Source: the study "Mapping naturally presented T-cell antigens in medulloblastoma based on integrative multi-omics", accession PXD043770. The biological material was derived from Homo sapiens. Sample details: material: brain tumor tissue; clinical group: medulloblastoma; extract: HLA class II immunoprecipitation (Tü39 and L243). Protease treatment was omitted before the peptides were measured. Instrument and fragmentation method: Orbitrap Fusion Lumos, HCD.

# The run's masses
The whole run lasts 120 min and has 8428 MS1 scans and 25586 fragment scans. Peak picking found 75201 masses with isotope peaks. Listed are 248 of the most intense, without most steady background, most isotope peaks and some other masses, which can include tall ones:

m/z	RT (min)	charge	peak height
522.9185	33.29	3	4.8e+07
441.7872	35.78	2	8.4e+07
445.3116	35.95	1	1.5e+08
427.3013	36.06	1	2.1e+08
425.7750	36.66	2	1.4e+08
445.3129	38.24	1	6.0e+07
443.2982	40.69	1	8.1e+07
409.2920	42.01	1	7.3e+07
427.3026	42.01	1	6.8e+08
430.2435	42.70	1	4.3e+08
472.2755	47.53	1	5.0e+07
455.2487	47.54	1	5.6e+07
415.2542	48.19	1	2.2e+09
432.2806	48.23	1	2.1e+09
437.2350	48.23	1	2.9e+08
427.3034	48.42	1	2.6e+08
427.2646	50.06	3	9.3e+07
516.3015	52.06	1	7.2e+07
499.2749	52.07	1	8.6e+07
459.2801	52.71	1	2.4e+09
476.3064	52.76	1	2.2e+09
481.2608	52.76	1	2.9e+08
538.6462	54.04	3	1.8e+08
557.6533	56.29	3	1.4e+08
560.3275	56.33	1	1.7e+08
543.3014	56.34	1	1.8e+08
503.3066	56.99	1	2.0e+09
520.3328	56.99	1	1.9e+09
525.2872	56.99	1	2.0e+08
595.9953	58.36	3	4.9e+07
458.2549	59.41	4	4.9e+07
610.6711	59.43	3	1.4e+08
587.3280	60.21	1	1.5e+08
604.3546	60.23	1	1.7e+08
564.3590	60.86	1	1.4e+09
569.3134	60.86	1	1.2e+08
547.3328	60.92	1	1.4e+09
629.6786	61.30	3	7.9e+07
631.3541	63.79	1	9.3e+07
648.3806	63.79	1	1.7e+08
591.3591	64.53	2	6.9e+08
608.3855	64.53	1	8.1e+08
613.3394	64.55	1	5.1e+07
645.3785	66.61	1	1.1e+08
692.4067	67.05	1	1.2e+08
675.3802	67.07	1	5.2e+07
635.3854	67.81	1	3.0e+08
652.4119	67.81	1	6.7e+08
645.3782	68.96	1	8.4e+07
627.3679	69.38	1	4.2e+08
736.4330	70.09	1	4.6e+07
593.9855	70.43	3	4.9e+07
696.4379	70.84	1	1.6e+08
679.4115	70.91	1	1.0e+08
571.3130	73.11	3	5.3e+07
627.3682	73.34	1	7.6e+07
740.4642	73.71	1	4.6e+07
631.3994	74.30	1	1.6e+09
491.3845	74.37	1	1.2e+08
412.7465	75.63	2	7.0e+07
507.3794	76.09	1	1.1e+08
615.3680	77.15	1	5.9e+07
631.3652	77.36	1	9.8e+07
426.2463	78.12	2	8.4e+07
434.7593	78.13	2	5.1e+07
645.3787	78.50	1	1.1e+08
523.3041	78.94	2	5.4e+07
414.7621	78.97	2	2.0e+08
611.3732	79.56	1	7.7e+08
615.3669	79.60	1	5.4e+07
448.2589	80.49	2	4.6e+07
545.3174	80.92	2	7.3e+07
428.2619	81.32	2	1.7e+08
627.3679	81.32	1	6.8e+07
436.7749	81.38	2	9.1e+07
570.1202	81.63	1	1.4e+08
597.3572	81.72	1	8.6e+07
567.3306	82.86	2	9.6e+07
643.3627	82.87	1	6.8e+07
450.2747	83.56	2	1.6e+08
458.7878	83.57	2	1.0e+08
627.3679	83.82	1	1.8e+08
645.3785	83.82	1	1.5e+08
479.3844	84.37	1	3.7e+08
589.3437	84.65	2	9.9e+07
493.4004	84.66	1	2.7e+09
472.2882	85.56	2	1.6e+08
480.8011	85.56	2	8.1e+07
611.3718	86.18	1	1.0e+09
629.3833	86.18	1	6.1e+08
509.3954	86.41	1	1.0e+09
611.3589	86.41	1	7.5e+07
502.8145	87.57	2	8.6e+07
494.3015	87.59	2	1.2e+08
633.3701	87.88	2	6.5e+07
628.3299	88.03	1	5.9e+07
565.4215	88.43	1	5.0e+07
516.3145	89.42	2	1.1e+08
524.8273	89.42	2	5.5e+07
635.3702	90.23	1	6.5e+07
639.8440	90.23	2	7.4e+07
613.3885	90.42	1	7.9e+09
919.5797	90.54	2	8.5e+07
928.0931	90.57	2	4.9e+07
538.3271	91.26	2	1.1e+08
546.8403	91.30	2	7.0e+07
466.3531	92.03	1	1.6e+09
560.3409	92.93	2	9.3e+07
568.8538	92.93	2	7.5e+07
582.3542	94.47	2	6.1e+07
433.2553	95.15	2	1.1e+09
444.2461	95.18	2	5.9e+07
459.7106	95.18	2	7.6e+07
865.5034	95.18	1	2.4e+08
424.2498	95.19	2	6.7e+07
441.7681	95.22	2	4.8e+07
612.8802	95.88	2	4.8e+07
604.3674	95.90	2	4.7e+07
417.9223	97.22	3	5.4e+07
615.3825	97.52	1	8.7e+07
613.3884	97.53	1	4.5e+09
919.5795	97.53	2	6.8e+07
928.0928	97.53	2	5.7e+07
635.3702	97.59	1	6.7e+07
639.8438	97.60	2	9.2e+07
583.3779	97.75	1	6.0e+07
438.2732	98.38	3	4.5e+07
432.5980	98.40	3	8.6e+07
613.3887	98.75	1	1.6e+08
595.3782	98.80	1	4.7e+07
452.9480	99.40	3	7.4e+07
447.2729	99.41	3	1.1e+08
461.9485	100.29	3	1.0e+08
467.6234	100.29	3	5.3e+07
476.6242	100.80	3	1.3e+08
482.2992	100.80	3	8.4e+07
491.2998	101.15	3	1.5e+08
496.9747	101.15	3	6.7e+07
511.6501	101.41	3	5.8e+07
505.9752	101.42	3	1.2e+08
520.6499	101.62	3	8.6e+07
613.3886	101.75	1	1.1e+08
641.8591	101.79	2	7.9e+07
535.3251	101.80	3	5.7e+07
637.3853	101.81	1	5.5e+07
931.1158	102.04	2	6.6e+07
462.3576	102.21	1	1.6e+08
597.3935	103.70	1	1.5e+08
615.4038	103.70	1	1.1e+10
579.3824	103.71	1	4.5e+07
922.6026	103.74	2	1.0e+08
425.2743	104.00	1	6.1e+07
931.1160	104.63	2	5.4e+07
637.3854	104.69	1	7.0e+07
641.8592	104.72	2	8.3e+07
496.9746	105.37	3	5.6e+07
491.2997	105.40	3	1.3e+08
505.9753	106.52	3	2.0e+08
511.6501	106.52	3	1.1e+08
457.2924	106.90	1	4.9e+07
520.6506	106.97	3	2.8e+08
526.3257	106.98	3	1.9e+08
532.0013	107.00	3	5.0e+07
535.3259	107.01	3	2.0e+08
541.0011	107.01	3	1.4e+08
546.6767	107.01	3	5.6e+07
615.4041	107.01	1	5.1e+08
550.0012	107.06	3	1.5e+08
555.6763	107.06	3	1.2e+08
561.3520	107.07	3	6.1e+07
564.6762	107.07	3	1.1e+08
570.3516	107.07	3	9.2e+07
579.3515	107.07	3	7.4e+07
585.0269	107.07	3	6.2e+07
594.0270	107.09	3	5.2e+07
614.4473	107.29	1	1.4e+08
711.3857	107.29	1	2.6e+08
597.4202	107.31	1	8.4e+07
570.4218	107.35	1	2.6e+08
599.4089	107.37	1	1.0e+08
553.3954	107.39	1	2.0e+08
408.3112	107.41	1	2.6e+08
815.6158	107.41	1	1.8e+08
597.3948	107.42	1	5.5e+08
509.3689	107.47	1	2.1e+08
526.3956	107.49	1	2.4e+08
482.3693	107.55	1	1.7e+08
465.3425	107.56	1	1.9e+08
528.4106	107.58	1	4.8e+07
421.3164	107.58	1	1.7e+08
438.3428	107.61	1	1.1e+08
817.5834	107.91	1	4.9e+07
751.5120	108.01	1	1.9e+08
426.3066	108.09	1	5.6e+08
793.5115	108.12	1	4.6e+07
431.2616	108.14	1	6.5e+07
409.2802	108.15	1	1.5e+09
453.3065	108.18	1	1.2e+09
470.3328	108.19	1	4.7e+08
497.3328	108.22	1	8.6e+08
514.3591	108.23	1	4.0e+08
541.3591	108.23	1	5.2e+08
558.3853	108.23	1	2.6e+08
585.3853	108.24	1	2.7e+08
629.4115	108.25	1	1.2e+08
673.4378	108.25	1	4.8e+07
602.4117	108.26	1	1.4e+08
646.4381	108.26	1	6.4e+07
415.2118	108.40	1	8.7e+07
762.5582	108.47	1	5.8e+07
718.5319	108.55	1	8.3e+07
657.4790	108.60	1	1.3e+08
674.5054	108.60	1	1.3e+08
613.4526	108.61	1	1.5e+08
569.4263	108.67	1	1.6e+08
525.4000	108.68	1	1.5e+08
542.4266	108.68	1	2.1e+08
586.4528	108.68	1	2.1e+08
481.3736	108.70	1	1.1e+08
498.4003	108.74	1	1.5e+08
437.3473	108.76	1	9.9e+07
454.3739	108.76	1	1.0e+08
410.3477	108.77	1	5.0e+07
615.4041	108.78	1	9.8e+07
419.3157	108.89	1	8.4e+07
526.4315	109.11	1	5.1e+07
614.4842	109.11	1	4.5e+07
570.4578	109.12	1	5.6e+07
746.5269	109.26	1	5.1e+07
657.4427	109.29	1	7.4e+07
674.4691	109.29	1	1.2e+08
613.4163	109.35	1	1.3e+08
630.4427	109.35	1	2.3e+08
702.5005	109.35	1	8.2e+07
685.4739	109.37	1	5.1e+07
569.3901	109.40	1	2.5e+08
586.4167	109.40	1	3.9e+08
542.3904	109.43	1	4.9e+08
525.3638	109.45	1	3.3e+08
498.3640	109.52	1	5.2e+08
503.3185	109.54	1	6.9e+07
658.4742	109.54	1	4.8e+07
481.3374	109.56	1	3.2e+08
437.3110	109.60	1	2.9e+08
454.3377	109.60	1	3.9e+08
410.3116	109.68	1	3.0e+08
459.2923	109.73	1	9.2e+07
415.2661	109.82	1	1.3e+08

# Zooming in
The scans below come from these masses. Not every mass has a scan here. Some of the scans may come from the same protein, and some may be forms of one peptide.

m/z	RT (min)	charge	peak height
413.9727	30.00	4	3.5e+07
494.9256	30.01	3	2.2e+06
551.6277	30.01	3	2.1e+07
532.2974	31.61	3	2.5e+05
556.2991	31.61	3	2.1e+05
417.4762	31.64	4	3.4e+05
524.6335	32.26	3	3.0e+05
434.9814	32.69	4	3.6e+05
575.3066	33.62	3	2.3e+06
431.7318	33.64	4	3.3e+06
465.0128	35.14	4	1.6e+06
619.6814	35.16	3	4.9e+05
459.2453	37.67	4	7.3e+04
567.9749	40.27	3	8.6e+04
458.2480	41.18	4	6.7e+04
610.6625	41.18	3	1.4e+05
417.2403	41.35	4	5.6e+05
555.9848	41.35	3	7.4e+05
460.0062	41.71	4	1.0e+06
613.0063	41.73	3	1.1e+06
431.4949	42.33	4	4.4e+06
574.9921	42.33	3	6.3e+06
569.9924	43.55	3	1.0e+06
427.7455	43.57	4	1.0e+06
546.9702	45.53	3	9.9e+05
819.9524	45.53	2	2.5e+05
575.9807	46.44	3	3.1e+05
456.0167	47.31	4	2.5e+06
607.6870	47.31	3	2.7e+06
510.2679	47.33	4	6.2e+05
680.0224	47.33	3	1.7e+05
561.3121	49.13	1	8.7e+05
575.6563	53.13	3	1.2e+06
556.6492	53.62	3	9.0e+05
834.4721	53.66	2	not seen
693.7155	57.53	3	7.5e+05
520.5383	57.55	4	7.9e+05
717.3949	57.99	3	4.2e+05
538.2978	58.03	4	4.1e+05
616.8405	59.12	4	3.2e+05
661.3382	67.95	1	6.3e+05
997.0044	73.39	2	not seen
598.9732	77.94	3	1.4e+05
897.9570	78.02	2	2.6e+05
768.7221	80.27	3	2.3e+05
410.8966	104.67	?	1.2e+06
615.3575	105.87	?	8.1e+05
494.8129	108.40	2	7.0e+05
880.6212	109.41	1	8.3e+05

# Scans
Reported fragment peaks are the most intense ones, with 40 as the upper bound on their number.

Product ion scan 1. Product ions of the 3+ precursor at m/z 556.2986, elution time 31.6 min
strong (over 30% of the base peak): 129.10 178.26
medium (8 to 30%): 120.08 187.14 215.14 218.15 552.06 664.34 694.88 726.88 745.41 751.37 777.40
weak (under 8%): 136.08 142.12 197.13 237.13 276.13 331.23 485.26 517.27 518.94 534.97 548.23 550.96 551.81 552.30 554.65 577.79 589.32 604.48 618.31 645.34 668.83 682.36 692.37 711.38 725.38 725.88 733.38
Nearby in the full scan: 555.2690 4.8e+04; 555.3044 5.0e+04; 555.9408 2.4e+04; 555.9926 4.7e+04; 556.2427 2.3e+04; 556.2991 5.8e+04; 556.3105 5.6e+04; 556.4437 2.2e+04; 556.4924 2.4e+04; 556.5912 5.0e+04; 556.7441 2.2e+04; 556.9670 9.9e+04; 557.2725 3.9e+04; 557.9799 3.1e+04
Peaks accounted for: 218.15: y2, 331.23: y3, 589.32: y5, 726.88: y12^2+, 777.40: y13^2+, 215.14: b2, 668.83: b11^2+, 725.38: b12^2+, 694.88: y12-CH4SO^2+, 745.41: y13-CH4SO^2+, 197.13: b2-H2O, 187.14: a2, 534.97: precursor-CH4SO^3+, 120.08: Imm-F, 725.88: b12^2+ iso1
Proposed sequence: LTFQM(+15.99)KKNAEELKA [90%]
Protein: Apolipoprotein A-IV (APOA4, P06727)

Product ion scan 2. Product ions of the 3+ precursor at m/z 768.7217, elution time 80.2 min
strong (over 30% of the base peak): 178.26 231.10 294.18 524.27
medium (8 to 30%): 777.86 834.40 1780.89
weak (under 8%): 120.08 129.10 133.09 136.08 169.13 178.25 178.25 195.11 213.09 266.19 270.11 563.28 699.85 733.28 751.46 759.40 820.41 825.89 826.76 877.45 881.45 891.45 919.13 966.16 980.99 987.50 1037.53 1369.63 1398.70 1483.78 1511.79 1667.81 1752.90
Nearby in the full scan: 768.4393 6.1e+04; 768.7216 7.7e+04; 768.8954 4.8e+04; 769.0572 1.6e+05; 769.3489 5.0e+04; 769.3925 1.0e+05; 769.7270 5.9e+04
Peaks accounted for: 231.10: y2, 524.27: y5, 270.11: b3, 563.28: b11^2+, 1369.63: b13, 777.86: b15^2+, 1667.81: b16, 834.40: b16^2+, 1780.89: b17, 1037.53: b20^2+, 213.09: y2-H2O, 825.89: b16-NH3^2+, 1752.90: a17, 195.11: internal-PP, 294.18: internal-PPV, 120.08: Imm-F
Proposed sequence: GPDPSSPAFRIEDANLIPPVPD [90%]
Protein: Thrombospondin-1 (THBS1, P07996)

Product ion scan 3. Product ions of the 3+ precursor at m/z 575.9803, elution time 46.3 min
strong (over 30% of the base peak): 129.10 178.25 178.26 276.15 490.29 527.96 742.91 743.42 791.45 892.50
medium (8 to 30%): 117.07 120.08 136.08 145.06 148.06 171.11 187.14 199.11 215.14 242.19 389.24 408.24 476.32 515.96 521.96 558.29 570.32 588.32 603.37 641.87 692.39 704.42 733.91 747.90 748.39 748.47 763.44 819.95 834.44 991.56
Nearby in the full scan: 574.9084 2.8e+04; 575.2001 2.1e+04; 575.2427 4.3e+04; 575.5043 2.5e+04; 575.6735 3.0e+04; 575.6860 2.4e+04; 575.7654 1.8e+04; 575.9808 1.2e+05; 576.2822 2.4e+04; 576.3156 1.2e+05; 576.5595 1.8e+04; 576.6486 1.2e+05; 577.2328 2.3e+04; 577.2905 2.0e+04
Peaks accounted for: 148.06: y1, 276.15: y2, 389.24: y3, 490.29: y4, 603.37: y5, 704.42: y6, 791.45: y7, 892.50: y8, 991.56: y9, 641.87: y11^2+, 692.39: y12^2+, 742.91: y13^2+, 527.96: y14^3+, 819.95: y15^2+, 145.06: b2, 834.44: b8, 733.91: y13-H2O^2+, 117.07: a2, 171.11: internal-PT-CO, 187.14: internal-TL-CO, 199.11: internal-PT, 215.14: internal-TL, 242.19: internal-IK, 136.08: Imm-Y, 743.42: y13^2+ iso1
Proposed sequence: SGPTTYKVTSTLTIKE [99%]
Protein: Immunoglobulin heavy constant mu (IGHM, P01871) (or a close relative)

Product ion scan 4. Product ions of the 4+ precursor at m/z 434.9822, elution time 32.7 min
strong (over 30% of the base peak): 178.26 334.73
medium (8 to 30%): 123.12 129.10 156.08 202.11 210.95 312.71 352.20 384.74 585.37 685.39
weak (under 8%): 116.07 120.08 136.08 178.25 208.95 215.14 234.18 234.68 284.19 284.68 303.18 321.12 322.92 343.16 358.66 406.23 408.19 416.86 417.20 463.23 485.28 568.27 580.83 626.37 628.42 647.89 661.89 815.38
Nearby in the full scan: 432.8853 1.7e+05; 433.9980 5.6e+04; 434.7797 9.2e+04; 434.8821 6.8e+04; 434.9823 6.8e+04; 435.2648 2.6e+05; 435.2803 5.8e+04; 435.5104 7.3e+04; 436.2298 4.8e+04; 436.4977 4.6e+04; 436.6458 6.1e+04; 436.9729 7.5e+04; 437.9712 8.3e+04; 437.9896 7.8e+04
Peaks accounted for: 156.08: y1, 352.20: y3, 568.27: y5, 406.23: y14^4+, 358.66: b6^2+, 815.38: b7, 408.19: b7^2+, 463.23: y4-H2O, 661.89: y11-H2O^2+, 136.08: Imm-Y
Proposed sequence: DGSHRYVILKSEPVH [90%]
Protein: Prolow-density lipoprotein receptor-related protein 1 (LRP1, Q07954)

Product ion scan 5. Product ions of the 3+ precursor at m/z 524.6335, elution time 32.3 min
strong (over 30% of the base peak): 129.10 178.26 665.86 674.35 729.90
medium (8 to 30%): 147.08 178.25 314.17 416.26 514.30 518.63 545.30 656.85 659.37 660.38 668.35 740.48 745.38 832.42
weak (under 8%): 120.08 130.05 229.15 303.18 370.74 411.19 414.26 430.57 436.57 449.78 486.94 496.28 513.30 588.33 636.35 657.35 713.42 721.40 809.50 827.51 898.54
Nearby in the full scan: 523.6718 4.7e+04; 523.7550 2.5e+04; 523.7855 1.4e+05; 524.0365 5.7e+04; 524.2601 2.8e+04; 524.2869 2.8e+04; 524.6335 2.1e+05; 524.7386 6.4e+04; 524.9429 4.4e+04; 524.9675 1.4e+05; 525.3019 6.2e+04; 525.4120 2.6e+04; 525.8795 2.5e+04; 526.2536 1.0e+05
Peaks accounted for: 147.08: y1, 303.18: y2, 416.26: y3, 545.30: y4, 674.35: y5, 745.38: y6, 832.42: y7, 665.86: y12^2+, 729.90: y13^2+, 486.94: y13^3+, 740.48: b7, 370.74: b7^2+, 827.51: b8, 414.26: b8^2+, 898.54: b9, 449.78: b9^2+, 514.30: b10^2+, 713.42: b13^2+, 130.05: y1-NH3, 656.85: y12-H2O^2+, 657.35: y12-NH3^2+, 721.40: y13-NH3^2+, 809.50: b8-H2O, 518.63: precursor-H2O^3+
Proposed sequence: LKARISASAEELRQ [99%]
Protein: Apolipoprotein A-IV (APOA4, P06727)

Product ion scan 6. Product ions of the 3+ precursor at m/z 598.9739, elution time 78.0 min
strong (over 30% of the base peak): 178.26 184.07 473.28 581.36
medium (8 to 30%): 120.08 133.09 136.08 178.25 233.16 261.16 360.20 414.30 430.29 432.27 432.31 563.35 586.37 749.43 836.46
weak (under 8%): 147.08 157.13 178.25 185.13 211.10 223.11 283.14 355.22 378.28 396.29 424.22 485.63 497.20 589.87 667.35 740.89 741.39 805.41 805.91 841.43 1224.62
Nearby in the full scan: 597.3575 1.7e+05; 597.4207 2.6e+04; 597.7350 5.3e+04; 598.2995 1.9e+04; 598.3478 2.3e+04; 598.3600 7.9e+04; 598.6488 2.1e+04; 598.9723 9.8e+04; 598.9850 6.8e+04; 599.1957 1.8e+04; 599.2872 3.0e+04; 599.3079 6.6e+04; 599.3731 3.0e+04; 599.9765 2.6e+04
Peaks accounted for: 147.08: y1, 360.20: y3, 473.28: y4, 586.37: y5, 749.43: y6, 836.46: y7, 1224.62: y11, 261.16: b2, 424.22: b3, 233.16: a2, 497.20: internal-YFAD, 120.08: Imm-F, 136.08: Imm-Y
Proposed sequence: FIYFADTTSYLIGRQ [99%]
Protein: Prolow-density lipoprotein receptor-related protein 1 (LRP1, Q07954)

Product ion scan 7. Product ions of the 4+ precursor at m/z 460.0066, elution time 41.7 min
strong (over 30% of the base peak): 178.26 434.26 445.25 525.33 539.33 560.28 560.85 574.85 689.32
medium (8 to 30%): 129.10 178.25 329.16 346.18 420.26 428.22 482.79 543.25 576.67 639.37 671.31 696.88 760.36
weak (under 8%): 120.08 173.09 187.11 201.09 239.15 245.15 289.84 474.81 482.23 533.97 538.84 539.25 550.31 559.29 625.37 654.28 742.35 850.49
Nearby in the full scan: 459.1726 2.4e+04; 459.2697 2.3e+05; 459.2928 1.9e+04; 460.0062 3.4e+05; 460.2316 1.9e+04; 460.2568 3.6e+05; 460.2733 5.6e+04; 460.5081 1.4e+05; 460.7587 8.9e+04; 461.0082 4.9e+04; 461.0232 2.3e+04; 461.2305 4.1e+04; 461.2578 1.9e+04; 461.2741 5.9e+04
Peaks accounted for: 346.18: y3, 445.25: y4, 560.28: y5, 689.32: y6, 760.36: y7, 434.26: b7^2+, 289.84: b7^3+, 482.79: b8^2+, 539.33: b9^2+, 574.85: b10^2+, 639.37: b11^2+, 696.88: b12^2+, 329.16: y3-NH3, 428.22: y4-NH3, 543.25: y5-NH3, 671.31: y6-H2O, 742.35: y7-H2O, 850.49: b7-NH3, 173.09: internal-AE-CO, 201.09: internal-AE
Proposed sequence: ELRQRLAPLAEDVRGN [90%]
Protein: Apolipoprotein A-IV (APOA4, P06727)

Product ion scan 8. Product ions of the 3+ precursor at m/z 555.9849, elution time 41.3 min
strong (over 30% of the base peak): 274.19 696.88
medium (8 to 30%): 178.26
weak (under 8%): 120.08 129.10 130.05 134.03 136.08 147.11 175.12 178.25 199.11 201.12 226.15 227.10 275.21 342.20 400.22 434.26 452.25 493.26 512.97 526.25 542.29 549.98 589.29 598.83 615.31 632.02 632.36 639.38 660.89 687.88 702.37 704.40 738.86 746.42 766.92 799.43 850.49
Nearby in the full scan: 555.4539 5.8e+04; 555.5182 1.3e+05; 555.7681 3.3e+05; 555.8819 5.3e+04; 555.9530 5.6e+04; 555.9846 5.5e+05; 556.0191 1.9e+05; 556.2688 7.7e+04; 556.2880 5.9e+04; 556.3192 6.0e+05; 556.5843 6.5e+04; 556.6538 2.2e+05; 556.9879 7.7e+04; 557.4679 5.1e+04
Against scan 7, this peptide measures about 171.06 Da lighter. The peaks in common include scan 7's b7^2+ and b12^2+. Moved by the same mass: scan 7's y3 to 175.12 (y1 here), y4 to 274.19 (y2 here), y7 to 589.29 (y5 here).
Peaks accounted for: 175.12: y1, 274.19: y2, 589.29: y5, 702.37: y6, 799.43: y7, 400.22: y7^2+, 512.97: y13^3+, 342.20: b5^2+, 434.26: b7^2+, 696.88: b12^2+, 746.42: b13^2+, 850.49: b7-NH3, 687.88: b12-H2O^2+, 549.98: precursor-H2O^3+, 526.25: internal-PLAED
Proposed sequence: ELRQRLAPLAEDVR [99%]
Protein: Apolipoprotein A-IV (APOA4, P06727)

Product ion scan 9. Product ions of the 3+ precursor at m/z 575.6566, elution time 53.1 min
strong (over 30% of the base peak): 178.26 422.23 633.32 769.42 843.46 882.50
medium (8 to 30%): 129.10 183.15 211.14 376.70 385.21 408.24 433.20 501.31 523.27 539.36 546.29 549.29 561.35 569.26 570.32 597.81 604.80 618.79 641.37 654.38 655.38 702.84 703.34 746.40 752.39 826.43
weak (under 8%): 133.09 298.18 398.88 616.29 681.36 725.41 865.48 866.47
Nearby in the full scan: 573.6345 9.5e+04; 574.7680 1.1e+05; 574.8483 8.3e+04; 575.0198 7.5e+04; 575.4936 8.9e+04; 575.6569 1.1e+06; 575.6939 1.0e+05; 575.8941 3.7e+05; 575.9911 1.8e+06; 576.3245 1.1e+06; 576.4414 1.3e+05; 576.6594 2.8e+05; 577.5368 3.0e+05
Peaks accounted for: 433.20: y4, 546.29: y5, 633.32: y6, 746.40: y7, 843.46: y8, 422.23: y8^2+, 570.32: b5, 641.37: b6, 769.42: b7, 385.21: b7^2+, 882.50: b8, 616.29: y6-NH3, 826.43: y8-NH3, 752.39: b7-NH3, 376.70: b7-NH3^2+, 865.48: b8-NH3, 183.15: internal-LP-CO, 211.14: internal-LP, 298.18: internal-PLS, 539.36: internal-PLSLK, 654.38: internal-PLSLKD
Proposed sequence: INDKVAQLPLSLKDNG [99%]
Protein: Neuronal pentraxin receptor (NPTXR, O95502)

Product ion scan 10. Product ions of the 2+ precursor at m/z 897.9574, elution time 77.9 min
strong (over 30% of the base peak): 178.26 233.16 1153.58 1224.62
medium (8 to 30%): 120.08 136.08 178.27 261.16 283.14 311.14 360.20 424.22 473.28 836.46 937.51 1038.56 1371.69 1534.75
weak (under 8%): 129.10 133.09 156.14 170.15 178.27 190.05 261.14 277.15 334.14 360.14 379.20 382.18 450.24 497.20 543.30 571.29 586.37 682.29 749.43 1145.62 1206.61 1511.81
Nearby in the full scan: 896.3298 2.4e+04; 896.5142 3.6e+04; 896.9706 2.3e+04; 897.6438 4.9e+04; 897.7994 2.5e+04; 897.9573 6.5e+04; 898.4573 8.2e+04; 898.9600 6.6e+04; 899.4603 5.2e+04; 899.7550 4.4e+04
The same neutral mass as scan 6, in a different charge state and at about the same time. Shared peaks include that scan's b2, b3, y3, y4, y5, y6, y7 and y11.
Peaks accounted for: 360.20: y3, 473.28: y4, 586.37: y5, 749.43: y6, 836.46: y7, 937.51: y8, 1038.56: y9, 1153.58: y10, 1224.62: y11, 1371.69: y12, 1534.75: y13, 261.16: b2, 424.22: b3, 571.29: b4, 1206.61: y11-H2O, 233.16: a2, 543.30: a4, 277.15: internal-IY, 283.14: internal-YF-CO, 311.14: internal-YF, 334.14: internal-FAD, 382.18: internal-YFA, 497.20: internal-YFAD, 120.08: Imm-F, 136.08: Imm-Y
Proposed sequence: FIYFADTTSYLIGRQ [99%]
Protein: Prolow-density lipoprotein receptor-related protein 1 (LRP1, Q07954)

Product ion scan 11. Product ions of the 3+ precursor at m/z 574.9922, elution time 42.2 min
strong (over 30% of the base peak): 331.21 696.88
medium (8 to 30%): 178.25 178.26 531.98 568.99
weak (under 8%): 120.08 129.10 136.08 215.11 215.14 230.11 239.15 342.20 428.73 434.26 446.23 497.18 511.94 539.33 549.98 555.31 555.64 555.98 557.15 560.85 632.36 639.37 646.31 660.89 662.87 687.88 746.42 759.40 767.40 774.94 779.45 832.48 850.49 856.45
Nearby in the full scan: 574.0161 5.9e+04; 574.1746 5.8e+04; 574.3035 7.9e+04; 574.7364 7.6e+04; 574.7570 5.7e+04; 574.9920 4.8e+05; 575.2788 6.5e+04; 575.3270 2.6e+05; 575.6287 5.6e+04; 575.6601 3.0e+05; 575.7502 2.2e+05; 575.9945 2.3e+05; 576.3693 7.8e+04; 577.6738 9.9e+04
Against scan 8, this peptide measures about 57.02 Da heavier. Recurring here: that scan's b5^2+, b7^2+, b12^2+ and b13^2+. Shifted by that mass, divided by the ion's charge: scan 8's y2 to 331.21 (y3 here), y5 to 646.31 (y6 here), y6 to 759.40 (y7 here), y7 to 856.45 (y8 here), y7^2+ to 428.73 (y8^2+ here).
Peaks accounted for: 331.21: y3, 446.23: y4, 646.31: y6, 759.40: y7, 856.45: y8, 428.73: y8^2+, 662.87: y12^2+, 531.98: y14^3+, 342.20: b5^2+, 434.26: b7^2+, 539.33: b9^2+, 639.37: b11^2+, 696.88: b12^2+, 746.42: b13^2+, 215.11: y2-NH3, 779.45: b6-NH3, 850.49: b7-NH3, 687.88: b12-H2O^2+, 215.14: a2, 568.99: precursor-H2O^3+
Proposed sequence: ELRQRLAPLAEDVRG [99%]
Protein: Apolipoprotein A-IV (APOA4, P06727)

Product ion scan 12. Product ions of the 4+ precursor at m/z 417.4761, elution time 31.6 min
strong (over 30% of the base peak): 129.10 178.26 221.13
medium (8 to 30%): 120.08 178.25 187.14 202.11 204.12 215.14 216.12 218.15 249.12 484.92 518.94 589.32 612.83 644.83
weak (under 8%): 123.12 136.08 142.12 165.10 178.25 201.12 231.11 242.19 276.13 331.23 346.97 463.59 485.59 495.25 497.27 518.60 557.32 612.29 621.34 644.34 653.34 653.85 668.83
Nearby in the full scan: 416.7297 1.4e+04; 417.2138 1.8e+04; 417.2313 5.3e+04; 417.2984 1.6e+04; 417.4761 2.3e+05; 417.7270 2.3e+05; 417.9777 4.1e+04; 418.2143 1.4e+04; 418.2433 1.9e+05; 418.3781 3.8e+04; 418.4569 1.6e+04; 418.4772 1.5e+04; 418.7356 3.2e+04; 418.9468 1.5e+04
Same neutral mass as scan 1, in a different charge state and at about the same time. The peaks in common include that scan's b2, b11^2+, y2, y3 and y5.
Peaks accounted for: 218.15: y2, 331.23: y3, 589.32: y5, 653.34: y11^2+, 484.92: y12^3+, 518.60: y13^3+, 215.14: b2, 668.83: b11^2+, 201.12: y2-NH3, 621.34: y11-CH4SO^2+, 644.34: y11-H2O^2+, 644.83: y11-NH3^2+, 187.14: a2, 120.08: Imm-F, 518.94: y13^3+ iso1, 653.85: y11^2+ iso1
Proposed sequence: LTFQM(+15.99)KKNAEELKA [90%]
Protein: Apolipoprotein A-IV (APOA4, P06727)

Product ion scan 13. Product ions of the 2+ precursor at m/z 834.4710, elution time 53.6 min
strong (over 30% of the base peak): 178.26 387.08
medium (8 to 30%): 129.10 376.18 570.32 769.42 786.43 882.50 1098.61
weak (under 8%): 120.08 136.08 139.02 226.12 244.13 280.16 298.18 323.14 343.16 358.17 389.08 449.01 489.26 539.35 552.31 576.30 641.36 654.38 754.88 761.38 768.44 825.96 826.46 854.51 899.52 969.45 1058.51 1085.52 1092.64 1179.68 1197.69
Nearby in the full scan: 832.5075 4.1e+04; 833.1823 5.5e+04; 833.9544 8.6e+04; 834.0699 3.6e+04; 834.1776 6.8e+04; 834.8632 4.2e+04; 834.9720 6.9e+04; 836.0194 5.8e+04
Relative to scan 9, this peptide measures about 57.02 Da lighter. Shared peaks include scan 9's b5, b6, b7 and b8. Shifted by that mass: scan 9's y4 to 376.18 (y3 here), y5 to 489.26 (y4 here), y6 to 576.30 (y5 here), y8 to 786.43 (y7 here).
Peaks accounted for: 376.18: y3, 489.26: y4, 576.30: y5, 786.43: y7, 899.52: y8, 1098.61: y10, 1197.69: y11, 343.16: b3, 570.32: b5, 641.36: b6, 769.42: b7, 882.50: b8, 1092.64: b10, 1179.68: b11, 768.44: b14^2+, 358.17: y3-H2O, 552.31: b5-H2O, 854.51: a8, 825.96: precursor-NH3^2+, 280.16: internal-PLS-H2O, 298.18: internal-PLS, 539.35: internal-PLSLK, 654.38: internal-PLSLKD, 826.46: precursor-NH3^2+ iso1
Proposed sequence: INDKVAQLPLSLKDN [99%]
Protein: Neuronal pentraxin receptor (NPTXR, O95502)

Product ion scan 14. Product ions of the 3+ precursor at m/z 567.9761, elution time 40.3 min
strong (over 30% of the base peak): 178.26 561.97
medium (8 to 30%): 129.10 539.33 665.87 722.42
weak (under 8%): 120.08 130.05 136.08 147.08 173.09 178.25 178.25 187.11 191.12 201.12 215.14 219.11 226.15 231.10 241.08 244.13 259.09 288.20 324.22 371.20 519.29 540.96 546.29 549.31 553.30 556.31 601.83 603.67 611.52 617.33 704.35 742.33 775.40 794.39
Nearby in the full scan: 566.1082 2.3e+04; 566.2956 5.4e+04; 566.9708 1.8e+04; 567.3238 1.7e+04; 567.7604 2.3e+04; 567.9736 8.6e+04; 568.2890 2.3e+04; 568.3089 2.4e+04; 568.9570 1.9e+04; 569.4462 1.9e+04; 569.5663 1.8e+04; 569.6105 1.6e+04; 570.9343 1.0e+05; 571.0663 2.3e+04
Peaks accounted for: 288.20: y2, 546.29: y4, 617.33: y5, 704.35: y6, 775.40: y7, 601.83: y11^2+, 665.87: y12^2+, 722.42: y13^2+, 259.09: b2, 241.08: b2-H2O, 553.30: b5-H2O, 231.10: a2, 561.97: precursor-H2O^3+
Proposed sequence: EELKARISASAEELR [99%]
Protein: Apolipoprotein A-IV (APOA4, P06727)

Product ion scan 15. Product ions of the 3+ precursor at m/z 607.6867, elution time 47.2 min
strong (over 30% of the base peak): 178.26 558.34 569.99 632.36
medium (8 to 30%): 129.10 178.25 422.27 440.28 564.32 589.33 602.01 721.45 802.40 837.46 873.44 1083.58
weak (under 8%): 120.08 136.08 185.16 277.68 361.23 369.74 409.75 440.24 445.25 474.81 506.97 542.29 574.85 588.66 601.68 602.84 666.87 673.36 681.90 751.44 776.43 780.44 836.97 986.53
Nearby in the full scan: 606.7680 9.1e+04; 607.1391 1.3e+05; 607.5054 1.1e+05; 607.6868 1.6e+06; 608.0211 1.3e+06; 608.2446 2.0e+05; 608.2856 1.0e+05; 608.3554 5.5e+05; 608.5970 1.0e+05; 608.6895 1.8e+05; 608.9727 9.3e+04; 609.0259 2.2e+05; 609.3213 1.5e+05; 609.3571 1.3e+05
Peaks accounted for: 558.34: y5, 673.36: y6, 802.40: y7, 873.44: y8, 986.53: y9, 1083.58: y10, 542.29: y10^2+, 776.43: y14^2+, 569.99: y15^3+, 277.68: b4^2+, 369.74: b6^2+, 474.81: b8^2+, 574.85: b10^2+, 632.36: b11^2+, 681.90: b12^2+, 721.45: b6-NH3, 361.23: b6-NH3^2+, 409.75: b7-NH3^2+, 751.44: b13-NH3^2+, 836.97: b15-NH3^2+, 601.68: precursor-H2O^3+, 602.01: precursor-NH3^3+
Proposed sequence: LRQRLAPLAEDVRGNL [99%]
Protein: Apolipoprotein A-IV (APOA4, P06727)

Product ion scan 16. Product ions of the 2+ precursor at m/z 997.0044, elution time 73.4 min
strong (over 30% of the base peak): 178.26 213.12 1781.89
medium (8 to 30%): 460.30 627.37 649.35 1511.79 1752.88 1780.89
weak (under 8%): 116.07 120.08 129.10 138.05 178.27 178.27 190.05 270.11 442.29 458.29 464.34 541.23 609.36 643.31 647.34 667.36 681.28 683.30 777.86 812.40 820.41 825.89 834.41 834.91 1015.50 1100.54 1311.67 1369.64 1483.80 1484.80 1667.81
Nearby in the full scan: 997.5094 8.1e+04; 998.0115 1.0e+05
Compared with scan 2, the neutral mass is about 311.15 Da lighter. Recurring here: that scan's b3, b13, b15^2+, b16, b16^2+ and b17. Shifted by that mass: scan 2's y5 to 213.12 (y2 here).
Peaks accounted for: 116.07: y1, 213.12: y2, 270.11: b3, 541.23: b6, 1369.64: b13, 777.86: b15^2+, 1667.81: b16, 834.41: b16^2+, 1780.89: b17, 825.89: b16-NH3^2+, 1752.88: a17, 120.08: Imm-F, 1781.89: b17 iso1
Proposed sequence: GPDPSSPAFRIEDANLIPP [90%]
Protein: Thrombospondin-1 (THBS1, P07996)

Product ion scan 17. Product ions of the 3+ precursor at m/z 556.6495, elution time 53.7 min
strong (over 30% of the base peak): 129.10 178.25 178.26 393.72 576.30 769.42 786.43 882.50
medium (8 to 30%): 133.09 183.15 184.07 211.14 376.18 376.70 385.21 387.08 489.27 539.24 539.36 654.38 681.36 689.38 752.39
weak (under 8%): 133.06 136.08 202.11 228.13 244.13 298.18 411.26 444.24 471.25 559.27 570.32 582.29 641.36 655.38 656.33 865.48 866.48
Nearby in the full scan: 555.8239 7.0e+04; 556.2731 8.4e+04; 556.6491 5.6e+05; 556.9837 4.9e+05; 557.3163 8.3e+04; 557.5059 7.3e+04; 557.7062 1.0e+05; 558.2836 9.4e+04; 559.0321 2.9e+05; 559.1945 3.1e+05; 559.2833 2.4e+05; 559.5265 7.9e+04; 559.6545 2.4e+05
The same neutral mass as scan 13, in a different charge state and at about the same time. Recurring here: scan 13's b5, b6, b7, b8, y3, y4, y5 and y7.
Peaks accounted for: 133.06: y1, 376.18: y3, 489.27: y4, 576.30: y5, 689.38: y6, 786.43: y7, 393.72: y7^2+, 228.13: b2, 471.25: b4, 570.32: b5, 641.36: b6, 769.42: b7, 385.21: b7^2+, 882.50: b8, 559.27: y5-NH3, 654.38: y12-H2O^2+, 752.39: b7-NH3, 376.70: b7-NH3^2+, 865.48: b8-NH3, 183.15: internal-LP-CO, 211.14: internal-LP, 244.13: internal-DK, 298.18: internal-PLS, 411.26: internal-LPLS, 444.24: internal-SLKD, 539.36: internal-PLSLK
Proposed sequence: INDKVAQLPLSLKDN [99%]
Protein: Neuronal pentraxin receptor (NPTXR, O95502)

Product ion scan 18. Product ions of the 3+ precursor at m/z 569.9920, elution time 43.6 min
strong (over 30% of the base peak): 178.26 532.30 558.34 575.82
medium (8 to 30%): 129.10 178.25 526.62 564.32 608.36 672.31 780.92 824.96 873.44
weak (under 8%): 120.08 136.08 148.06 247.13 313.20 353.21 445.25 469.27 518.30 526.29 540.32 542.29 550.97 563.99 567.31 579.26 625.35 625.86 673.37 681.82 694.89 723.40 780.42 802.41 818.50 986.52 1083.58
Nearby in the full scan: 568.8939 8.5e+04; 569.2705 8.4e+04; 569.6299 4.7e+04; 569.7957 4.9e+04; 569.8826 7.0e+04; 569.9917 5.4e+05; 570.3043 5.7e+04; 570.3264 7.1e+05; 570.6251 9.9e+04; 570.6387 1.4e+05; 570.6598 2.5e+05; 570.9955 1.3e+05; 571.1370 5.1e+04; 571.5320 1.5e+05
Relative to scan 15, the neutral mass is about 113.08 Da lighter. The peaks in common include scan 15's y5, y6, y7, y8, y9, y10 and y10^2+. Shifted by that mass, divided by the ion's charge: scan 15's b6^2+ to 313.20 (b5^2+ here), b10^2+ to 518.30 (b9^2+ here), b11^2+ to 575.82 (b10^2+ here), b12^2+ to 625.35 (b11^2+ here).
Peaks accounted for: 558.34: y5, 673.37: y6, 802.41: y7, 873.44: y8, 986.52: y9, 1083.58: y10, 542.29: y10^2+, 313.20: b5^2+, 518.30: b9^2+, 575.82: b10^2+, 625.35: b11^2+, 608.36: b5-NH3, 353.21: b6-NH3^2+, 818.50: b7-NH3, 567.31: b10-NH3^2+, 694.89: b12-NH3^2+, 723.40: b13-NH3^2+, 780.42: b14-NH3^2+, 563.99: precursor-H2O^3+, 564.32: precursor-NH3^3+, 625.86: b11^2+ iso1
Proposed sequence: RQRLAPLAEDVRGNL [99%]
Protein: Apolipoprotein A-IV (APOA4, P06727)

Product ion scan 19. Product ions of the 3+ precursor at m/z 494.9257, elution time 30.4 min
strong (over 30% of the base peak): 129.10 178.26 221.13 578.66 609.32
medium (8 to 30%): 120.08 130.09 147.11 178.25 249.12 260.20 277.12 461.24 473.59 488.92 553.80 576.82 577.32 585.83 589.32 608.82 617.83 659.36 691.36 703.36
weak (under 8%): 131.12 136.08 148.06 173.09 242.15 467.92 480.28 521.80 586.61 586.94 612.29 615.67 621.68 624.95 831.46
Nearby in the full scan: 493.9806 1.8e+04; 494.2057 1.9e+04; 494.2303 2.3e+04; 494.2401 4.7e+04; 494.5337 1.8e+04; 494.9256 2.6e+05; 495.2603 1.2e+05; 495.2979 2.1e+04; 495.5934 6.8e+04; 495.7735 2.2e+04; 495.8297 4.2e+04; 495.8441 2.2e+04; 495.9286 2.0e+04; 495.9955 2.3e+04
Peaks accounted for: 147.11: y1, 260.20: y2, 589.32: y5, 703.36: y6, 831.46: y7, 553.80: y9^2+, 617.83: y10^2+, 691.36: y11^2+, 461.24: y11^3+, 249.12: b2, 612.29: b10^2+, 129.10: y1-H2O, 130.09: y1-NH3, 521.80: y9-CH4SO^2+, 585.83: y10-CH4SO^2+, 608.82: y10-H2O^2+, 609.32: y10-NH3^2+, 659.36: y11-CH4SO^2+, 221.13: a2, 473.59: precursor-CH4SO^3+, 488.92: precursor-H2O^3+, 120.08: Imm-F
Proposed sequence: TFQM(+15.99)KKNAEELK [99%]
Protein: Apolipoprotein A-IV (APOA4, P06727)

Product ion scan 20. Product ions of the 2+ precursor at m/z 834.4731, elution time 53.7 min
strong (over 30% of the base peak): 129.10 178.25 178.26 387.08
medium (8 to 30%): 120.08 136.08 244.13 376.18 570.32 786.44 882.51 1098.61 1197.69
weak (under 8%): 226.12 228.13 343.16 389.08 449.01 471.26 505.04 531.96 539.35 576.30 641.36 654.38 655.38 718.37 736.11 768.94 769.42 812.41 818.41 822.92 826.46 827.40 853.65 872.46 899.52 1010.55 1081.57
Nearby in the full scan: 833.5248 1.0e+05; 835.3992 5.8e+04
The same precursor as scan 13 and at about the same time. The peaks in common include scan 13's b7, b8, y3, y5, y7, y8, y10 and y11.
Peaks accounted for: 376.18: y3, 576.30: y5, 786.44: y7, 899.52: y8, 1098.61: y10, 1197.69: y11, 228.13: b2, 343.16: b3, 471.26: b4, 570.32: b5, 641.36: b6, 769.42: b7, 882.51: b8, 1010.55: y9-NH3, 1081.57: y10-NH3, 654.38: y12-H2O^2+, 539.35: internal-PLSLK
Proposed sequence: INDKVAQLPLSLKDN [99%]
Protein: Neuronal pentraxin receptor (NPTXR, O95502)

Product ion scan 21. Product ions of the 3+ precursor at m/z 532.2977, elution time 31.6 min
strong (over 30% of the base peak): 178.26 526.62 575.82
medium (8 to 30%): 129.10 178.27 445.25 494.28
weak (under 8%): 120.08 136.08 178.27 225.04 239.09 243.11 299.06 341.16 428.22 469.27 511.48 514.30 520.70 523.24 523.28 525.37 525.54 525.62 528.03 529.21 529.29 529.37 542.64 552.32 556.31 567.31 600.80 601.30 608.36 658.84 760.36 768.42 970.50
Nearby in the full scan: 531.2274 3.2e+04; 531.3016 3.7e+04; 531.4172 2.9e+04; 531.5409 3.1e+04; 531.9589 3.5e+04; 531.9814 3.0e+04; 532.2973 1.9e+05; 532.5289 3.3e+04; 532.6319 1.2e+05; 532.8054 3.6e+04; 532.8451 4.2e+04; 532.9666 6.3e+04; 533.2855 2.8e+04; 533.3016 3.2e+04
Against scan 18, this peptide measures about 113.08 Da lighter. Shared peaks include scan 18's b10^2+. Shifted by that mass: scan 18's y5 to 445.25 (y4 here), y8 to 760.36 (y7 here), y10 to 970.50 (y9 here).
Peaks accounted for: 445.25: y4, 760.36: y7, 970.50: y9, 575.82: b10^2+, 428.22: y4-NH3, 608.36: b5-NH3, 567.31: b10-NH3^2+, 526.62: precursor-NH3^3+
Proposed sequence: RQRLAPLAEDVRGN [60%]
Protein: Apolipoprotein A-IV (APOA4, P06727), if the peptide is right

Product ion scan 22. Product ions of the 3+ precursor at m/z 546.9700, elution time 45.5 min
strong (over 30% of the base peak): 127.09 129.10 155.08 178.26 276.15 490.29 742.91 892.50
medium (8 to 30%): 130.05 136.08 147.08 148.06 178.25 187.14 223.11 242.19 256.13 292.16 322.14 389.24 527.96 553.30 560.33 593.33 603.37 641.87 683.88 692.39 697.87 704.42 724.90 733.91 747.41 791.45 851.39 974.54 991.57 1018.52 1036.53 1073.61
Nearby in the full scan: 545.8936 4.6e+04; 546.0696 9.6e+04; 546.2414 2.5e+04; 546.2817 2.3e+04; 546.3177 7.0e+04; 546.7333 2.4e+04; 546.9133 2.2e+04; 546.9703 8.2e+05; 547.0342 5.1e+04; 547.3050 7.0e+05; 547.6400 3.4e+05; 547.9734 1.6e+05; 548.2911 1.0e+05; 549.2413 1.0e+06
Against scan 3, the neutral mass is about 87.03 Da lighter. Recurring here: scan 3's y6, y7, y8, y9, y11^2+, y12^2+, y13^2+ and y14^3+. Shifted by that mass: scan 3's b8 to 747.41 (b7 here).
Peaks accounted for: 148.06: y1, 276.15: y2, 389.24: y3, 490.29: y4, 603.37: y5, 704.42: y6, 791.45: y7, 892.50: y8, 991.57: y9, 560.33: y10^2+, 641.87: y11^2+, 692.39: y12^2+, 742.91: y13^2+, 527.96: y14^3+, 155.08: b2, 256.13: b3, 747.41: b7, 1036.53: b10, 130.05: y1-H2O, 974.54: y9-NH3, 683.88: y12-NH3^2+, 733.91: y13-H2O^2+, 1018.52: b10-H2O, 127.09: a2, 242.19: internal-IK, 292.16: internal-YK, 136.08: Imm-Y
Proposed sequence: GPTTYKVTSTLTIKE [99%]
Protein: Immunoglobulin heavy constant mu (IGHM, P01871) (or a close relative)

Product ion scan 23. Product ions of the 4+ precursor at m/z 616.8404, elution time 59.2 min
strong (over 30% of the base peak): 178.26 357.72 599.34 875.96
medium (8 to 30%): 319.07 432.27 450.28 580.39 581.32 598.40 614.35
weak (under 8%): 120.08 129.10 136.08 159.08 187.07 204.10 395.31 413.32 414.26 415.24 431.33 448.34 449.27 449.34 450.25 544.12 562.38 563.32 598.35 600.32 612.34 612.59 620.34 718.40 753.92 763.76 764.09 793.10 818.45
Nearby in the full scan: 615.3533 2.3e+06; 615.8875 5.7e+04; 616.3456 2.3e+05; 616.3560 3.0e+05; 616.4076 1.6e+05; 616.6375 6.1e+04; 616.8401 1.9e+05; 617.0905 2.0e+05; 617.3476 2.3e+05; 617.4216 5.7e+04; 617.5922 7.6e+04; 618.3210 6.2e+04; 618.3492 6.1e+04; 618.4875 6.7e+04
Peaks accounted for: 357.72: y6^2+, 415.24: y7^2+, 620.34: y11^2+, 159.08: b2, 718.40: b13^2+, 753.92: b14^2+, 818.45: b15^2+, 875.96: b16^2+, 764.09: b21^3+, 598.35: y5-NH3, 612.34: precursor-H2O^4+, 612.59: precursor-NH3^4+
Proposed sequence: ASAEELRQRLAPLAEDVRGNLR [90%]
Protein: Apolipoprotein A-IV (APOA4, P06727)

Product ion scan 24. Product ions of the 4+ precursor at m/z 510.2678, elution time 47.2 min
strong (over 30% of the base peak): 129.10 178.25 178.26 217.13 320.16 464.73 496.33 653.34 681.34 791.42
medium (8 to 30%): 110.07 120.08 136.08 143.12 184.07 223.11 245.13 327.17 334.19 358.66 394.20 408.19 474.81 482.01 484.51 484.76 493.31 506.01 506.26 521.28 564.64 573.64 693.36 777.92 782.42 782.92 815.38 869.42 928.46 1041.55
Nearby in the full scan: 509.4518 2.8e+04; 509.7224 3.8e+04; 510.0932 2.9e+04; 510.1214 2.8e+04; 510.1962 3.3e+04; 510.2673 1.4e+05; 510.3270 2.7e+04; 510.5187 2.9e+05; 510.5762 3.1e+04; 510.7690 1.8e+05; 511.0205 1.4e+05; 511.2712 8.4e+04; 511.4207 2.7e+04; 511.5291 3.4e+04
Relative to scan 4, this peptide measures about 301.14 Da heavier. The peaks in common include scan 4's b6^2+, b7 and b7^2+. Moved by the same mass: that scan's y3 to 653.34 (y6 here), y5 to 869.42 (y8 here).
Peaks accounted for: 223.11: y2, 320.16: y3, 653.34: y6, 327.17: y6^2+, 869.42: y8, 358.66: b6^2+, 815.38: b7, 408.19: b7^2+, 928.46: b8, 464.73: b8^2+, 1041.55: b9, 521.28: b9^2+, 693.36: b12^2+, 791.42: b14^2+, 573.64: b15^3+, 782.42: b14-H2O^2+, 506.01: precursor-NH3^4+, 217.13: internal-PF-CO, 245.13: internal-PF, 334.19: internal-PVH, 110.07: Imm-H, 120.08: Imm-F, 136.08: Imm-Y, 506.26: precursor-NH3^4+ iso1, 782.92: b14-H2O^2+ iso1
Proposed sequence: DGSHRYVILKSEPVHPFG [99%]
Protein: Prolow-density lipoprotein receptor-related protein 1 (LRP1, Q07954)

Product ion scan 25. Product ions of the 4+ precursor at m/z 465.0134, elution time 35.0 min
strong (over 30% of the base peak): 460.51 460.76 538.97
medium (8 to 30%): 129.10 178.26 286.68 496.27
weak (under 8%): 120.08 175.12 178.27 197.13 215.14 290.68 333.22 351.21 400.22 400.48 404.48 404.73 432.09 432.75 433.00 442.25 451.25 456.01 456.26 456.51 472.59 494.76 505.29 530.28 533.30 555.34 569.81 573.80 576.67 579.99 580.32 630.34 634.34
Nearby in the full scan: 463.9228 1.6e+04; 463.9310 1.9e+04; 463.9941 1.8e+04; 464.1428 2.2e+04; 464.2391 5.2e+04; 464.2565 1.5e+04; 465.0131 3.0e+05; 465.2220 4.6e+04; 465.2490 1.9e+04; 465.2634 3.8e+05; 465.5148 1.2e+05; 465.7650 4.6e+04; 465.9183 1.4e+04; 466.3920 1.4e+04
Peaks accounted for: 175.12: y1, 286.68: y4^2+, 351.21: y5^2+, 451.25: y7^2+, 494.76: y8^2+, 530.28: y9^2+, 573.80: y10^2+, 630.34: y11^2+, 472.59: y12^3+, 496.27: y13^3+, 538.97: y14^3+, 404.48: y14^4+, 576.67: y15^3+, 432.75: y15^4+, 442.25: y3-NH3, 555.34: y4-NH3, 290.68: b5-H2O^2+, 505.29: b10-H2O^2+, 569.81: b11-H2O^2+, 634.34: b12-H2O^2+, 215.14: a2, 460.51: precursor-H2O^4+, 460.76: precursor-NH3^4+, 404.73: y14^4+ iso1, 433.00: y15^4+ iso1
Proposed sequence: ELKARISASAEELRQR [99%]
Protein: Apolipoprotein A-IV (APOA4, P06727)

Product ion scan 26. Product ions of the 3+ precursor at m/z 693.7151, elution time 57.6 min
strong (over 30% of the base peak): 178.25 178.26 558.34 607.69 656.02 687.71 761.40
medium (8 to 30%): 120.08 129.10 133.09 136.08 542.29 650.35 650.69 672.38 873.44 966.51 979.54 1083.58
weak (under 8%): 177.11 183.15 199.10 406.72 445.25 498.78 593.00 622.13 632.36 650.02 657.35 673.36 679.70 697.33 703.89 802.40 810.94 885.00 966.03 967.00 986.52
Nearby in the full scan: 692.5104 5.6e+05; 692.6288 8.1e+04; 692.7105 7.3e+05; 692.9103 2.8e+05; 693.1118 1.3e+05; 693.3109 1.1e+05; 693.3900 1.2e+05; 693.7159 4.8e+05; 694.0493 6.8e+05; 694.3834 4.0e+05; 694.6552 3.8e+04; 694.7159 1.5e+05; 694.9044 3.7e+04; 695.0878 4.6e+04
Relative to scan 15, this peptide measures about 258.09 Da heavier. The peaks in common include that scan's y5, y6, y7, y8, y9, y10 and y10^2+. Shifted by that mass, divided by the ion's charge: that scan's b4^2+ to 406.72 (b6^2+ here), b6^2+ to 498.78 (b8^2+ here), b10^2+ to 703.89 (b12^2+ here), b11^2+ to 761.40 (b13^2+ here), b12^2+ to 810.94 (b14^2+ here).
Peaks accounted for: 558.34: y5, 673.36: y6, 802.40: y7, 873.44: y8, 986.52: y9, 1083.58: y10, 542.29: y10^2+, 607.69: y16^3+, 406.72: b6^2+, 498.78: b8^2+, 703.89: b12^2+, 761.40: b13^2+, 810.94: b14^2+, 979.54: b8-NH3, 687.71: precursor-H2O^3+
Proposed sequence: EELRQRLAPLAEDVRGNL [90%]
Protein: Apolipoprotein A-IV (APOA4, P06727)

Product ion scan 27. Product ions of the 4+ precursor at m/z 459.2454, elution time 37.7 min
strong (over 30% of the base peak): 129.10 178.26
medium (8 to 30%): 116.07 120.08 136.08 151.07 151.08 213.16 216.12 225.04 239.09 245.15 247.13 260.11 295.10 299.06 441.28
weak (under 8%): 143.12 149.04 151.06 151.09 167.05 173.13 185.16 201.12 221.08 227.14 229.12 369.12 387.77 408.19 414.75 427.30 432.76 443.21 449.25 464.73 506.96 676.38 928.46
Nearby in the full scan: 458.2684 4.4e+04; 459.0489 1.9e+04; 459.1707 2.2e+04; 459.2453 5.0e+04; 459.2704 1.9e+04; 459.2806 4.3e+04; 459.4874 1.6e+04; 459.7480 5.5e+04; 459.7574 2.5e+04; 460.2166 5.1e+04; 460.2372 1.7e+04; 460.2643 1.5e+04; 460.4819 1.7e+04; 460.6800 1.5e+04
Against scan 24, the neutral mass is about 204.09 Da lighter. The peaks in common include scan 24's b7^2+, b8 and b8^2+. Shifted by that mass: scan 24's y3 to 116.07 (y1 here), y6 to 449.25 (y4 here).
Peaks accounted for: 116.07: y1, 449.25: y4, 408.19: b7^2+, 928.46: b8, 464.73: b8^2+, 136.08: Imm-Y
Proposed sequence: DGSHRYVILKSEPVHP [85%]
Protein: Prolow-density lipoprotein receptor-related protein 1 (LRP1, Q07954)

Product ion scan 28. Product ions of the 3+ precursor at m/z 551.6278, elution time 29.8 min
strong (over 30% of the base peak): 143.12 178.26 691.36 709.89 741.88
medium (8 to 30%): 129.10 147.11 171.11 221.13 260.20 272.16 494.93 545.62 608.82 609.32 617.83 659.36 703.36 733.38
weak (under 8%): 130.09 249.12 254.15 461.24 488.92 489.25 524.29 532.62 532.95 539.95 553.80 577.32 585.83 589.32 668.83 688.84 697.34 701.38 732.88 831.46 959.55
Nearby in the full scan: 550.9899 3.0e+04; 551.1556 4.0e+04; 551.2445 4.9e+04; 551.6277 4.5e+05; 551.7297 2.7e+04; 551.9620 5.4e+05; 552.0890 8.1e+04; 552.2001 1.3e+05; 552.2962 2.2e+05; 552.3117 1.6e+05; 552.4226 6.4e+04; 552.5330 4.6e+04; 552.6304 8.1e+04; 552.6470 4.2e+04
Relative to scan 19, this peptide measures about 170.11 Da heavier. Recurring here: that scan's y2, y5, y6, y7, y9^2+, y10^2+, y11^2+ and y11^3+. Shifted by that mass, divided by the ion's charge: scan 19's b10^2+ to 697.34 (b12^2+ here).
Peaks accounted for: 147.11: y1, 260.20: y2, 589.32: y5, 703.36: y6, 831.46: y7, 959.55: y8, 553.80: y9^2+, 617.83: y10^2+, 691.36: y11^2+, 461.24: y11^3+, 741.88: y12^2+, 494.93: y12^3+, 532.62: y13^3+, 171.11: b2, 272.16: b3, 697.34: b12^2+, 129.10: y1-H2O, 130.09: y1-NH3, 585.83: y10-CH4SO^2+, 608.82: y10-H2O^2+, 609.32: y10-NH3^2+, 659.36: y11-CH4SO^2+, 709.89: y12-CH4SO^2+, 732.88: y12-H2O^2+, 733.38: y12-NH3^2+, 254.15: b3-H2O, 143.12: a2, 545.62: precursor-H2O^3+, 221.13: internal-TF-CO, 249.12: internal-TF, 532.95: y13^3+ iso1
Proposed sequence: GLTFQM(+15.99)KKNAEELK [99%]
Protein: Apolipoprotein A-IV (APOA4, P06727)

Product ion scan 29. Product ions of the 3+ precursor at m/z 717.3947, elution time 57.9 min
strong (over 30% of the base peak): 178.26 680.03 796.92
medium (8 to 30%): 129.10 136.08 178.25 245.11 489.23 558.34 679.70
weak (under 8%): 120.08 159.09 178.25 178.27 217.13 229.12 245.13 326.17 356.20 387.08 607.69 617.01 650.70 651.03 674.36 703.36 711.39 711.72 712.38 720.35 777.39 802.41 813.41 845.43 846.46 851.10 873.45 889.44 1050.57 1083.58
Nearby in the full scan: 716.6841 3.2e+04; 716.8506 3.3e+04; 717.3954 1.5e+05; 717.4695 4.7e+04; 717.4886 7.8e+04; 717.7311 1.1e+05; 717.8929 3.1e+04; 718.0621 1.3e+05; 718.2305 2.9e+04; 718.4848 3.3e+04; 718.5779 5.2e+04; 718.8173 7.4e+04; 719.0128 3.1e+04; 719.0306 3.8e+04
Against scan 26, this peptide measures about 71.04 Da heavier. Shared peaks include scan 26's y5, y7, y8, y10 and y16^3+. Moved by the same mass, divided by the ion's charge: scan 26's b13^2+ to 796.92 (b14^2+ here), b14^2+ to 846.46 (b15^2+ here).
Peaks accounted for: 558.34: y5, 802.41: y7, 873.45: y8, 1083.58: y10, 607.69: y16^3+, 650.70: y17^3+, 796.92: b14^2+, 846.46: b15^2+, 229.12: y2-NH3, 1050.57: b9-NH3, 711.39: precursor-H2O^3+, 711.72: precursor-NH3^3+, 651.03: y17^3+ iso1
Proposed sequence: AEELRQRLAPLAEDVRGNL [90%]
Protein: Apolipoprotein A-IV (APOA4, P06727)

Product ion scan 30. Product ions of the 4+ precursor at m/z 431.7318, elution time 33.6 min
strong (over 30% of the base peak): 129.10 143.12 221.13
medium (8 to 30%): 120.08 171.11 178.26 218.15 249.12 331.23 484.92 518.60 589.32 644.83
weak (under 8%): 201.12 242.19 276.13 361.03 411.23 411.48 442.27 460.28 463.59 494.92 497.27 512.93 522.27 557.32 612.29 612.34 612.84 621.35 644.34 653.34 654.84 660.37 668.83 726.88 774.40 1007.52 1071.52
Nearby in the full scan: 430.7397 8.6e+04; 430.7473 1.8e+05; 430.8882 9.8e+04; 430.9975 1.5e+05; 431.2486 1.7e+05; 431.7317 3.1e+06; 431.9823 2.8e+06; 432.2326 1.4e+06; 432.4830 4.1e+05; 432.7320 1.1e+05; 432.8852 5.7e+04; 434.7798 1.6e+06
Relative to scan 12, this peptide measures about 57.02 Da heavier. Recurring here: that scan's y2, y3, y5, y11^2+, y12^3+ and y13^3+.
Peaks accounted for: 218.15: y2, 331.23: y3, 460.28: y4, 589.32: y5, 774.40: y7, 653.34: y11^2+, 726.88: y12^2+, 484.92: y12^3+, 518.60: y13^3+, 171.11: b2, 201.12: y2-NH3, 442.27: y4-H2O, 621.35: y11-CH4SO^2+, 644.34: y11-H2O^2+, 644.83: y11-NH3^2+, 143.12: a2, 221.13: internal-TF-CO, 242.19: internal-LK, 249.12: internal-TF, 276.13: internal-FQ, 120.08: Imm-F
Proposed sequence: GLTFQM(+15.99)KKNAEELKA [99%]
Protein: Apolipoprotein A-IV (APOA4, P06727)

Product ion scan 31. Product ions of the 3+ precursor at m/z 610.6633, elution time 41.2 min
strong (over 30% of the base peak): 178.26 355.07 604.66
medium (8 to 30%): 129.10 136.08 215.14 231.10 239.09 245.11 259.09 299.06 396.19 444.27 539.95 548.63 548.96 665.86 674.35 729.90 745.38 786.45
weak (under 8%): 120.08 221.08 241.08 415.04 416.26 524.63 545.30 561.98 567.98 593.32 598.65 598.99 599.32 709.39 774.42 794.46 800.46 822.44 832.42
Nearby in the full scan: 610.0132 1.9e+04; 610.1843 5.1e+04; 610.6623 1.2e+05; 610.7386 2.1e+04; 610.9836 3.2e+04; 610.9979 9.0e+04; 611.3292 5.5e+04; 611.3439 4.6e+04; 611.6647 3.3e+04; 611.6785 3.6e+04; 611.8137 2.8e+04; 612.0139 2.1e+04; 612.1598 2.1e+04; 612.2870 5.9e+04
Compared with scan 14, the neutral mass is about 128.06 Da heavier. Recurring here: scan 14's b2. Moved by the same mass, divided by the ion's charge: that scan's y2 to 416.26 (y3 here), y4 to 674.35 (y5 here), y5 to 745.38 (y6 here), y6 to 832.42 (y7 here), y11^2+ to 665.86 (y12^2+ here).
Peaks accounted for: 416.26: y3, 545.30: y4, 674.35: y5, 745.38: y6, 832.42: y7, 665.86: y12^2+, 729.90: y13^2+, 786.45: y14^2+, 524.63: y14^3+, 259.09: b2, 241.08: b2-H2O, 709.39: b6-H2O, 231.10: a2, 604.66: precursor-H2O^3+
Proposed sequence: EELKARISASAEELRQ [99%]
Protein: Apolipoprotein A-IV (APOA4, P06727)

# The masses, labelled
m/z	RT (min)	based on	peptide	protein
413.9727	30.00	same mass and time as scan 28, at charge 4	GLTFQM(+15.99)KKNAEELK	APOA4
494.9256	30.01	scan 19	TFQM(+15.99)KKNAEELK	APOA4
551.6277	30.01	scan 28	GLTFQM(+15.99)KKNAEELK	APOA4
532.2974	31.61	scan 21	RQRLAPLAEDVRGN (uncertain)	APOA4, if the peptide is right
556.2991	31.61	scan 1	LTFQM(+15.99)KKNAEELKA	APOA4
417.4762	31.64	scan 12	LTFQM(+15.99)KKNAEELKA	APOA4
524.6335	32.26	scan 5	LKARISASAEELRQ	APOA4
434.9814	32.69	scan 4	DGSHRYVILKSEPVH	LRP1
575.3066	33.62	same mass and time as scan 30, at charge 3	GLTFQM(+15.99)KKNAEELKA	APOA4
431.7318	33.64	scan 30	GLTFQM(+15.99)KKNAEELKA	APOA4
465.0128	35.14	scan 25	ELKARISASAEELRQR	APOA4
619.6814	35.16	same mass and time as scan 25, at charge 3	ELKARISASAEELRQR	APOA4
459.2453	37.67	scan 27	DGSHRYVILKSEPVHP	LRP1
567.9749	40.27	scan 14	EELKARISASAEELR	APOA4
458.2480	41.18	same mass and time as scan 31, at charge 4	EELKARISASAEELRQ	APOA4
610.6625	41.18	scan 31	EELKARISASAEELRQ	APOA4
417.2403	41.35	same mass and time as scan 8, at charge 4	ELRQRLAPLAEDVR	APOA4
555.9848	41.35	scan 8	ELRQRLAPLAEDVR	APOA4
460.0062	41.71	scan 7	ELRQRLAPLAEDVRGN	APOA4
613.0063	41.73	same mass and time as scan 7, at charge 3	ELRQRLAPLAEDVRGN	APOA4
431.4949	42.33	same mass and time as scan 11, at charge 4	ELRQRLAPLAEDVRG	APOA4
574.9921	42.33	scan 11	ELRQRLAPLAEDVRG	APOA4
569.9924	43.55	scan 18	RQRLAPLAEDVRGNL	APOA4
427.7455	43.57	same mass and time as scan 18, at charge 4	RQRLAPLAEDVRGNL	APOA4
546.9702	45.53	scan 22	GPTTYKVTSTLTIKE	IGHM (or a close relative)
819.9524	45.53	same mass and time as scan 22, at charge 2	GPTTYKVTSTLTIKE	IGHM (or a close relative)
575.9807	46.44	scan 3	SGPTTYKVTSTLTIKE	IGHM (or a close relative)
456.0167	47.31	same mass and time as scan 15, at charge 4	LRQRLAPLAEDVRGNL	APOA4
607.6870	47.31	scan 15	LRQRLAPLAEDVRGNL	APOA4
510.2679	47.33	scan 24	DGSHRYVILKSEPVHPFG	LRP1
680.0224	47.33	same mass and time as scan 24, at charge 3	DGSHRYVILKSEPVHPFG	LRP1
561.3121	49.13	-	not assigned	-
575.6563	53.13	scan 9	INDKVAQLPLSLKDNG	NPTXR
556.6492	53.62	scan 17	INDKVAQLPLSLKDN	NPTXR
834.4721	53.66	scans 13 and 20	INDKVAQLPLSLKDN	NPTXR
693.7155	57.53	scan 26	EELRQRLAPLAEDVRGNL	APOA4
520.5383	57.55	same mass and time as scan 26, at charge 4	EELRQRLAPLAEDVRGNL	APOA4
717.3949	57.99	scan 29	AEELRQRLAPLAEDVRGNL	APOA4
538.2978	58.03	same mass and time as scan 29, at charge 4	AEELRQRLAPLAEDVRGNL	APOA4
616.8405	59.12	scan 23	ASAEELRQRLAPLAEDVRGNLR	APOA4
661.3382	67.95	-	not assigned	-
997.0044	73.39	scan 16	GPDPSSPAFRIEDANLIPP	THBS1
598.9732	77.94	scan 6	FIYFADTTSYLIGRQ	LRP1
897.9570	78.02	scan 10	FIYFADTTSYLIGRQ	LRP1
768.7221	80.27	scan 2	GPDPSSPAFRIEDANLIPPVPD	THBS1
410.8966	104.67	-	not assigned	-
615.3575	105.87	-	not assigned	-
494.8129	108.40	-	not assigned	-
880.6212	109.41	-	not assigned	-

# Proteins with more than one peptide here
- Scans 1, 5, 7, 8, 11, 12, 14, 15, 18, 19, 23, 25, 26, 28, 29, 30 and 31: 16 peptides of Apolipoprotein A-IV (APOA4, P06727). These scans cover residues 240-279 of its 396 residues. Scan 21 may belong here too.
- Scans 2 and 16: 2 peptides of Thrombospondin-1 (THBS1, P07996). These scans cover residues 51-72 of its 1170 residues.
- Scans 3 and 22: 2 peptides of Immunoglobulin heavy constant mu (IGHM, P01871). These scans cover residues 171-186 of its 474 residues. Each could also come from a close relative.
- Scans 4, 6, 10, 24 and 27: 4 peptides of Prolow-density lipoprotein receptor-related protein 1 (LRP1, Q07954). These scans cover residues 572-586 and 2407-2424 of its 4544 residues.
- Scans 9, 13, 17 and 20: 2 peptides of Neuronal pentraxin receptor (NPTXR, O95502). These scans cover residues 363-378 of its 500 residues.